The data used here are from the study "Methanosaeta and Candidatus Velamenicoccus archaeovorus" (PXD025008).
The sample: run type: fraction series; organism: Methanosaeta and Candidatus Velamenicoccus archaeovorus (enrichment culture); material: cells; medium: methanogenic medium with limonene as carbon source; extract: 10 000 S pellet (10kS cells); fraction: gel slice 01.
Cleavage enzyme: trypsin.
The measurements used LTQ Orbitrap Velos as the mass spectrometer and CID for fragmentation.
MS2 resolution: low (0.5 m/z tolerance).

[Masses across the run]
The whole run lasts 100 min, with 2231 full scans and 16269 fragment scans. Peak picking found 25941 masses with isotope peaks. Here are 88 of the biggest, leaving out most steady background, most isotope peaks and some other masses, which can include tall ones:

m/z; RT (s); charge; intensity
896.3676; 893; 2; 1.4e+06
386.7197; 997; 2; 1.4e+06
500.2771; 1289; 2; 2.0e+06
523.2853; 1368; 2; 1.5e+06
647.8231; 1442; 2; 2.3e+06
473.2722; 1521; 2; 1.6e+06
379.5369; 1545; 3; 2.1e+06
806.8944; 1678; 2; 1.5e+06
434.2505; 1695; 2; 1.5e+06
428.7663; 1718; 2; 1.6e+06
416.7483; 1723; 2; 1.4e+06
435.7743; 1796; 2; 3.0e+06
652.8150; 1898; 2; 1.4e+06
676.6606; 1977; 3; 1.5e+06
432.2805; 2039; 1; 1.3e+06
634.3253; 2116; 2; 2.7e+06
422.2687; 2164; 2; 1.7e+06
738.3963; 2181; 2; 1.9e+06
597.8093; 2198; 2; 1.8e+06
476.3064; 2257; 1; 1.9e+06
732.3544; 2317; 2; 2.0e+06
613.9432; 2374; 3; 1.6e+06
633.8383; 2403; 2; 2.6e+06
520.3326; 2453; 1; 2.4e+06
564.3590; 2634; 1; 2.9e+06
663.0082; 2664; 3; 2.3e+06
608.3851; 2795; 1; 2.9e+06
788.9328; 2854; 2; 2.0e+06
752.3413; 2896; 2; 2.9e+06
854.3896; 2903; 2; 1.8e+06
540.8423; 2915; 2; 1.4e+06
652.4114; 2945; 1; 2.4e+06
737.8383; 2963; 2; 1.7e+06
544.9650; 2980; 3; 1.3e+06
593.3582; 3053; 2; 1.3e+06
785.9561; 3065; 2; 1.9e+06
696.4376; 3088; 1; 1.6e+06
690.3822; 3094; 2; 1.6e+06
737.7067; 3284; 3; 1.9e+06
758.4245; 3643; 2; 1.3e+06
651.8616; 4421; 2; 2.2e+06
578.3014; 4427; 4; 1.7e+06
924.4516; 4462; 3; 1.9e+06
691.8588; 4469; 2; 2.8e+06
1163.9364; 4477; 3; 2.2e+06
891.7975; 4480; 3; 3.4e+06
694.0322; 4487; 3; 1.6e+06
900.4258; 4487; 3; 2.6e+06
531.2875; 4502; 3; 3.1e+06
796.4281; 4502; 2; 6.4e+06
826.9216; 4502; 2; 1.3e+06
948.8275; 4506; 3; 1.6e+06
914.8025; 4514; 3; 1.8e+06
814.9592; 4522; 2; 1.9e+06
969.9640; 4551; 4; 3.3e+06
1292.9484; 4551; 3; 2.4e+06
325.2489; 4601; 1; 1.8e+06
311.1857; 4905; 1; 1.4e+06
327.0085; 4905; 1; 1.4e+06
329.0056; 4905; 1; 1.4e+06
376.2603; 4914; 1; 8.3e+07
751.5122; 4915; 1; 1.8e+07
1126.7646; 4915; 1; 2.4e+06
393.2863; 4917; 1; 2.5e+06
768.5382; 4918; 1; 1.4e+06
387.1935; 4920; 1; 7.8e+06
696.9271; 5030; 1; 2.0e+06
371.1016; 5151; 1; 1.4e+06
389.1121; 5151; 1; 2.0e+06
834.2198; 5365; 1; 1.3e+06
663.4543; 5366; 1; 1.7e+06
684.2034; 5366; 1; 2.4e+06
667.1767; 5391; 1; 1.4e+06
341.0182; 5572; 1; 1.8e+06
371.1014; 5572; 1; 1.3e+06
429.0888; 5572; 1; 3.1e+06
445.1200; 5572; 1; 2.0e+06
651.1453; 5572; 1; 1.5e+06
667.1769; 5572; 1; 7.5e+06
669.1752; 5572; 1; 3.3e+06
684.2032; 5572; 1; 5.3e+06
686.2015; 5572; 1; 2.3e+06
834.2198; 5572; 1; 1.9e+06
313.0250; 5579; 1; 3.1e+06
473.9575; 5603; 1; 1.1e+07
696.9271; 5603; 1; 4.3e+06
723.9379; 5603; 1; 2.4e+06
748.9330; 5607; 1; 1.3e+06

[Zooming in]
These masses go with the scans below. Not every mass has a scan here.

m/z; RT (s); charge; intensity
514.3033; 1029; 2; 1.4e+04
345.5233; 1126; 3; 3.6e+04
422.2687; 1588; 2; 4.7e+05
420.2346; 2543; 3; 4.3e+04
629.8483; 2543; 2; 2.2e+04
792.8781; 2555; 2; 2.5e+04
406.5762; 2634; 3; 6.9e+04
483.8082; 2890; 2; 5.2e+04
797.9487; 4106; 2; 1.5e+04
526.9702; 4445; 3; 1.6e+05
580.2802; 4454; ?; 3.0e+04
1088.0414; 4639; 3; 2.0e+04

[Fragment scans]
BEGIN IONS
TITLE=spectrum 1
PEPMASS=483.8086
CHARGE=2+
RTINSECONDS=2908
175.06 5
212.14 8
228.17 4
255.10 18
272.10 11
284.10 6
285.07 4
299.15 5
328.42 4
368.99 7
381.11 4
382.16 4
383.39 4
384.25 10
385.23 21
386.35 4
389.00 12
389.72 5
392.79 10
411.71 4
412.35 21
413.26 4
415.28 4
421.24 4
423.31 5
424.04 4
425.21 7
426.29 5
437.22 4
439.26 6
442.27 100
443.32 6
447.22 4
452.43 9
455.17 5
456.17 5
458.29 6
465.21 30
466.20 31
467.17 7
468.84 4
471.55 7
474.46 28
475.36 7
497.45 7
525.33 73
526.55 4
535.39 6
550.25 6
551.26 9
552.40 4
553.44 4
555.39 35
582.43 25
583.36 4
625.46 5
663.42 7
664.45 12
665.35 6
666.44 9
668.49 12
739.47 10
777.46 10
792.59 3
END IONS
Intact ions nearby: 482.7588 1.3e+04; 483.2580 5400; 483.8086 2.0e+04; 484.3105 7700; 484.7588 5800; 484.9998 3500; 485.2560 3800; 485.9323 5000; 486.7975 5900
Fragment matches: y1 175.06; y3 385.23; y4 442.27; y5 555.39; y6 668.49; y7 739.47; b3 228.17; b4 299.15; b5 412.35; b6 525.33; b7 582.43; b9 792.59; a5 384.25; y3+i 386.35; b5+i 413.26; y4+i 443.32; b7+i 583.36
Possible identities:
1) AGVALLGPLR, probability 0.99

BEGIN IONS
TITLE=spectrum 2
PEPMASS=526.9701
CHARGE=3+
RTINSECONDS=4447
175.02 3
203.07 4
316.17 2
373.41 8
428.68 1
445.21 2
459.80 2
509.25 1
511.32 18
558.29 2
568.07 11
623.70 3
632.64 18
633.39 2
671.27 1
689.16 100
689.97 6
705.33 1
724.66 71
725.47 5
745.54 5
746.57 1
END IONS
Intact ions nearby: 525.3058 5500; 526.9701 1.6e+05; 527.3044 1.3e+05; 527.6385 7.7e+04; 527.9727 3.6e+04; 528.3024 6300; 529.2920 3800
Fragment matches: y6 745.54; y6²⁺ 373.41; y8²⁺ 511.32; y9²⁺ 568.07; y10²⁺ 632.64; y11²⁺ 689.16; y11³⁺ 459.80; y12²⁺ 724.66; b2 203.07; b3 316.17; b4 445.21; b5 558.29; b6 705.33; a2 175.02; y6+i 746.57
Possible identities:
1) MALELFEPFIIKK, probability 0.99

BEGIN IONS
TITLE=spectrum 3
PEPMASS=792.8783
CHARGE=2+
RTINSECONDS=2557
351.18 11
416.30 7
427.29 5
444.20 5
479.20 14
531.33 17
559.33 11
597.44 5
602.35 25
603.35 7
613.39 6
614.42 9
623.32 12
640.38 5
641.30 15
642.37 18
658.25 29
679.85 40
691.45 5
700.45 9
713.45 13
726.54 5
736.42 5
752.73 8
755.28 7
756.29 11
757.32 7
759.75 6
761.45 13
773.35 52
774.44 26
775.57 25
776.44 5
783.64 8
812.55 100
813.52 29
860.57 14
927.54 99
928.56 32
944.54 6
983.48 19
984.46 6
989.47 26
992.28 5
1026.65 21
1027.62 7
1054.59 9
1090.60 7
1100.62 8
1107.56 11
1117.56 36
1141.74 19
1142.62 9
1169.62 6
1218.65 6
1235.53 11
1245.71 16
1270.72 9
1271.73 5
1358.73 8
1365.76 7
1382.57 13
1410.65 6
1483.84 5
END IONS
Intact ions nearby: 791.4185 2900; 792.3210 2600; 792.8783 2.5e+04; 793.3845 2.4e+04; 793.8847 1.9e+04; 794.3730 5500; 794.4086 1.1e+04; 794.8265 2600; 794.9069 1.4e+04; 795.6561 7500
Fragment matches: y4 531.33; y5 602.35; y7 812.55; y8 927.54; y9 1026.65; y10 1141.74; y11 1270.72; y12²⁺ 700.45; b4 444.20; b5 559.33; b6 658.25; b7 773.35; b9 983.48; b10 1054.59; b11 1169.62; b13 1410.65; y12-H2O²⁺ 691.45; b4-NH3 427.29; b6-H2O 640.38; b6-NH3 641.30; b7-H2O 755.28; b7-NH3 756.29; y5+i 603.35; b7-NH3+i 757.32; b7+i 774.44; y7+i 813.52; y8+i 928.56; b9+i 984.46; y9+i 1027.62; y10+i 1142.62; y11+i 1271.73
Possible identities:
1) ANEEDVDPIADQIR, probability 0.99

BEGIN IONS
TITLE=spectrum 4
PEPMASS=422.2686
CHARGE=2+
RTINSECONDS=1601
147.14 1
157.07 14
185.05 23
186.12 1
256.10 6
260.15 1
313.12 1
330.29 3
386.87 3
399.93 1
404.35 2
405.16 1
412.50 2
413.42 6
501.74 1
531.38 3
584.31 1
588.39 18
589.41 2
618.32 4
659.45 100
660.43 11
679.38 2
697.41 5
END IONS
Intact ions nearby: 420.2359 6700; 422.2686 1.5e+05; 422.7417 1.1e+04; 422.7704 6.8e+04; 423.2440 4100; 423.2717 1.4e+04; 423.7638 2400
Fragment matches: y2 260.15; y6 588.39; y7 659.45; y7²⁺ 330.29; y8²⁺ 386.87; b2 185.05; b3 256.10; b7 584.31; b8 697.41; b8-H2O 679.38; a2 157.07; parent-H2O²⁺ 413.42; y6+i 589.41; y7+i 660.43
Possible identities:
1) ALAVATGLK, probability 0.75
2) ALAEKIAK, probability 0.10
More than one peptide fits the precursor and some of the fragments.

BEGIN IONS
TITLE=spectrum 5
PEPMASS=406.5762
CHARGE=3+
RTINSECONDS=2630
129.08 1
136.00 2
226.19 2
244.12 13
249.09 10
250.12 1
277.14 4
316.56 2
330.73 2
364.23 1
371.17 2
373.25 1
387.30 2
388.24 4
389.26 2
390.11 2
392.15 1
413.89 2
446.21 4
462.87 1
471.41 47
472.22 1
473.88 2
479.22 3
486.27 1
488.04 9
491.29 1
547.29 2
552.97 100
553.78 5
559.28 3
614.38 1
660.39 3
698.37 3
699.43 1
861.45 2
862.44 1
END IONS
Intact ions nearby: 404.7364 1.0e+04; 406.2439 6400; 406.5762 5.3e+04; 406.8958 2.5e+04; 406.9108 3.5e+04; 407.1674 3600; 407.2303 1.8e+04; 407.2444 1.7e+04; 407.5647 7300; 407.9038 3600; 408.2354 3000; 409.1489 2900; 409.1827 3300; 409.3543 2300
Fragment matches: y2 244.12; y7²⁺ 413.89; y8²⁺ 471.41; y9²⁺ 552.97; b2 277.14; b8²⁺ 488.04; a2 249.09
Possible identities:
1) IYDVLKIEPK, probability 0.99

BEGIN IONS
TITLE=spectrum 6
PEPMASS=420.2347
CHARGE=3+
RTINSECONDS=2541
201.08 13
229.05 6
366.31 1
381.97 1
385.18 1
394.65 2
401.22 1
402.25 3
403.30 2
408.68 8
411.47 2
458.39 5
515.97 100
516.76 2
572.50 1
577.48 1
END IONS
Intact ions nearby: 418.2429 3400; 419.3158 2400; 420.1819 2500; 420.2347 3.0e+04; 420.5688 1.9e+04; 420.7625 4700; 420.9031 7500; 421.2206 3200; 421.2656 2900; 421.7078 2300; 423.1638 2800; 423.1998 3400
Fragment matches: y8²⁺ 458.39; y9²⁺ 515.97; b2 229.05; a2 201.08
Possible identities:
1) DIDAIDKEIVK, probability 0.90

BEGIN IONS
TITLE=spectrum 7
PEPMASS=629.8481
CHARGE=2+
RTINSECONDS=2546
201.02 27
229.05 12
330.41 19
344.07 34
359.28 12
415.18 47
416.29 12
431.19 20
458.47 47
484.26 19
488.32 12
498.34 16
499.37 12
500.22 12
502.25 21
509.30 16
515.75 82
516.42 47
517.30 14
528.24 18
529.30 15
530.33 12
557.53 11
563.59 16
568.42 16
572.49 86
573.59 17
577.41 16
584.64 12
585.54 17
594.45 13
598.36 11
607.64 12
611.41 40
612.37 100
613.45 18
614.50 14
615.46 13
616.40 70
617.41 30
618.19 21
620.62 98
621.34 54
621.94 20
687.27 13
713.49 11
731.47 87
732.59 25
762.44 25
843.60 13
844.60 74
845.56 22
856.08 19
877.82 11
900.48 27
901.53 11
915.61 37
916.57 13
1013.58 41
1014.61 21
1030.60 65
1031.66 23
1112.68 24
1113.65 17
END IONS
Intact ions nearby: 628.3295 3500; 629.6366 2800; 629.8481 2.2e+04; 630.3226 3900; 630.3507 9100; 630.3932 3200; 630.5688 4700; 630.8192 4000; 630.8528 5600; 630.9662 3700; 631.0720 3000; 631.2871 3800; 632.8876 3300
Fragment matches: y3 359.28; y4 488.32; y5 616.40; y6 731.47; y7 844.60; y8 915.61; y8²⁺ 458.47; y9 1030.60; y9²⁺ 515.75; y10²⁺ 572.49; b3 344.07; b4 415.18; b5 528.24; b8 900.48; b9 1013.58; b10 1112.68; y6-H2O 713.49; parent-H2O²⁺ 620.62; b4+i 416.29; y5+i 617.41; y6+i 732.59; y7+i 845.56; b8+i 901.53; y8+i 916.57; b9+i 1014.61; y9+i 1031.66; b10+i 1113.65
Possible identities:
1) DIDAIDKEIVK, probability 0.99

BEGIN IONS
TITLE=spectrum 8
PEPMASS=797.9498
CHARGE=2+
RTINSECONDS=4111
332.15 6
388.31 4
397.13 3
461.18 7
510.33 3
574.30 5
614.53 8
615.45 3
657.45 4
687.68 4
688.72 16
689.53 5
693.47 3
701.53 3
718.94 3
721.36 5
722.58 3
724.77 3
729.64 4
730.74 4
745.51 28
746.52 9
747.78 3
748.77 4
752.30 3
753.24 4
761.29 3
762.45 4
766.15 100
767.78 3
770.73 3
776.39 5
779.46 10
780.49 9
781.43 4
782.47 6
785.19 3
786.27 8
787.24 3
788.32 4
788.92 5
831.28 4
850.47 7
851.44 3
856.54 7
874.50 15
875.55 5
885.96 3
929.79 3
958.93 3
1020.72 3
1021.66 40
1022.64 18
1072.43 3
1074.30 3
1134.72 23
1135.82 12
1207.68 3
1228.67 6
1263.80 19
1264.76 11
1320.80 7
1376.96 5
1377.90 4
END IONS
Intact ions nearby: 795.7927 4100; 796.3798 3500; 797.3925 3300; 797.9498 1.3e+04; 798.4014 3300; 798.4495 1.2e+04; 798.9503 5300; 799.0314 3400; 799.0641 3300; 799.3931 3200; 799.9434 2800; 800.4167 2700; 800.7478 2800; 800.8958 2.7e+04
Against scan 2, this peptide measures about 16.00 Da heavier. The peaks in common include that scan's y6. Shifted by that mass: scan 2's b3 to 332.15, b4 to 461.18, b5 to 574.30, b6 to 721.36.
Fragment matches: y3 388.31; y6 745.51; y7 874.50; y8 1021.66; y9 1134.72; y10 1263.80; y11 1376.96; b3 332.15; b4 461.18; b5 574.30; b6 721.36; b7 850.47; b10 1207.68; b11 1320.80; y7-H2O 856.54; parent-H2O²⁺ 788.92; y6+i 746.52; b7+i 851.44; y7+i 875.55; y8+i 1022.64; y9+i 1135.82; y10+i 1264.76; y11+i 1377.90
Possible identities:
1) M[Oxidation]ALELFEPFIIKK, probability 0.99

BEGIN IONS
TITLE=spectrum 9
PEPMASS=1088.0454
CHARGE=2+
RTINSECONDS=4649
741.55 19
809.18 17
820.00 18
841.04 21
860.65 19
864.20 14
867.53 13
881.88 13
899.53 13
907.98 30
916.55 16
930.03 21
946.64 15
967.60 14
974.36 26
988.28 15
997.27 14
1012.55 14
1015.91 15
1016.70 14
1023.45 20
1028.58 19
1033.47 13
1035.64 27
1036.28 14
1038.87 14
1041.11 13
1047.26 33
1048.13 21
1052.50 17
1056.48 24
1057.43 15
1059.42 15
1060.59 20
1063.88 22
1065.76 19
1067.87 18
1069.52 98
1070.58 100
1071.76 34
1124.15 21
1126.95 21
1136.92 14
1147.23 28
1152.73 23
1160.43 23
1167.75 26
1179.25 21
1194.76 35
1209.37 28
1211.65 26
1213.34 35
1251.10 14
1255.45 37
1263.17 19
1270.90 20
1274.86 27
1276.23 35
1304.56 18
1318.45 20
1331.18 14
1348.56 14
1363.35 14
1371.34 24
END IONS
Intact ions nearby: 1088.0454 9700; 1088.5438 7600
Fragment matches: no ion series assigned
Possible identities: no peptide assigned

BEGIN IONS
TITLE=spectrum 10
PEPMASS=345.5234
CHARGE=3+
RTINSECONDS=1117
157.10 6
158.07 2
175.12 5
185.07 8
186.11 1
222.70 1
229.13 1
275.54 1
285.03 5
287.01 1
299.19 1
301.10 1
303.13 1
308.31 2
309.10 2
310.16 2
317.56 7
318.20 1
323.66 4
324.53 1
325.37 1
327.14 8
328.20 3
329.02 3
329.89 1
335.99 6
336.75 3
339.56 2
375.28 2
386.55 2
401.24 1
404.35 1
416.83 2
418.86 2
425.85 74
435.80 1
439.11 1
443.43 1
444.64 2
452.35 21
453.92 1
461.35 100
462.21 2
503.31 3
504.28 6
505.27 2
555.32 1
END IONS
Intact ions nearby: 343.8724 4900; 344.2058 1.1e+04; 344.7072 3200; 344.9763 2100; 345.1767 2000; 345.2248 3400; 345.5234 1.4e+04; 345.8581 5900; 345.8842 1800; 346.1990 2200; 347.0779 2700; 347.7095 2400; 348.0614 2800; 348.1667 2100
Fragment matches: y4 503.31; y7²⁺ 425.85; y8²⁺ 461.35; b2 185.07; y8-H2O²⁺ 452.35; a2 157.10
Possible identities:
1) IATDMVKEK, probability 0.99

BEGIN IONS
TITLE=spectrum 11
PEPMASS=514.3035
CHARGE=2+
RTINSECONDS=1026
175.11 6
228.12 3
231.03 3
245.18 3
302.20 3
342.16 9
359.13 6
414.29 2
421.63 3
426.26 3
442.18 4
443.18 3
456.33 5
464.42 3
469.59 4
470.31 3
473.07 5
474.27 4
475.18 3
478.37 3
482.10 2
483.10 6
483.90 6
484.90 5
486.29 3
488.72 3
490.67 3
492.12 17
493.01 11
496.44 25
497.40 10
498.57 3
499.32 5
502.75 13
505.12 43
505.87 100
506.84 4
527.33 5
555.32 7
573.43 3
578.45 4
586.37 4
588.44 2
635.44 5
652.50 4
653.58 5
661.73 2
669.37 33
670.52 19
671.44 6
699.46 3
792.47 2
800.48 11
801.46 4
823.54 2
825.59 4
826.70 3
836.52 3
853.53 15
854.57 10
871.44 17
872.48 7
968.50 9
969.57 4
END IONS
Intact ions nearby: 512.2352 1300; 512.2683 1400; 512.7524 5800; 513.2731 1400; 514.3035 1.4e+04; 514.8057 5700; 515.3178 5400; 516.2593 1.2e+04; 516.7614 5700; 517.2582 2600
Fragment matches: y1 175.11; y3 359.13; y5 586.37; y6 699.46; y7 800.48; y8 871.44; b2 228.12; b4 442.18; b5 555.32; b6 669.37; b8 853.53; y2-NH3 245.18; y3-NH3 342.16; b8-NH3 836.52; a4 414.29; a5 527.33; parent-H2O²⁺ 505.12; b6+i 670.52; y7+i 801.46; b8+i 854.57; y8+i 872.48
Possible identities:
1) RATLLNPSR, probability 0.99

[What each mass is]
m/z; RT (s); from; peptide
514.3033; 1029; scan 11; RATLLNPSR
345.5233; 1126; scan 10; IATDMVKEK
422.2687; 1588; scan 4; ALAVATGLK (uncertain)
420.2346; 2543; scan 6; DIDAIDKEIVK
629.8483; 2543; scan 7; DIDAIDKEIVK
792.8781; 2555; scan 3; ANEEDVDPIADQIR
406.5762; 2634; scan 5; IYDVLKIEPK
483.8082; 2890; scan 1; AGVALLGPLR
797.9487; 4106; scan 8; M[Oxidation]ALELFEPFIIKK
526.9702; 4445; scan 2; MALELFEPFIIKK
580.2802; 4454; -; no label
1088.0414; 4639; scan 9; no label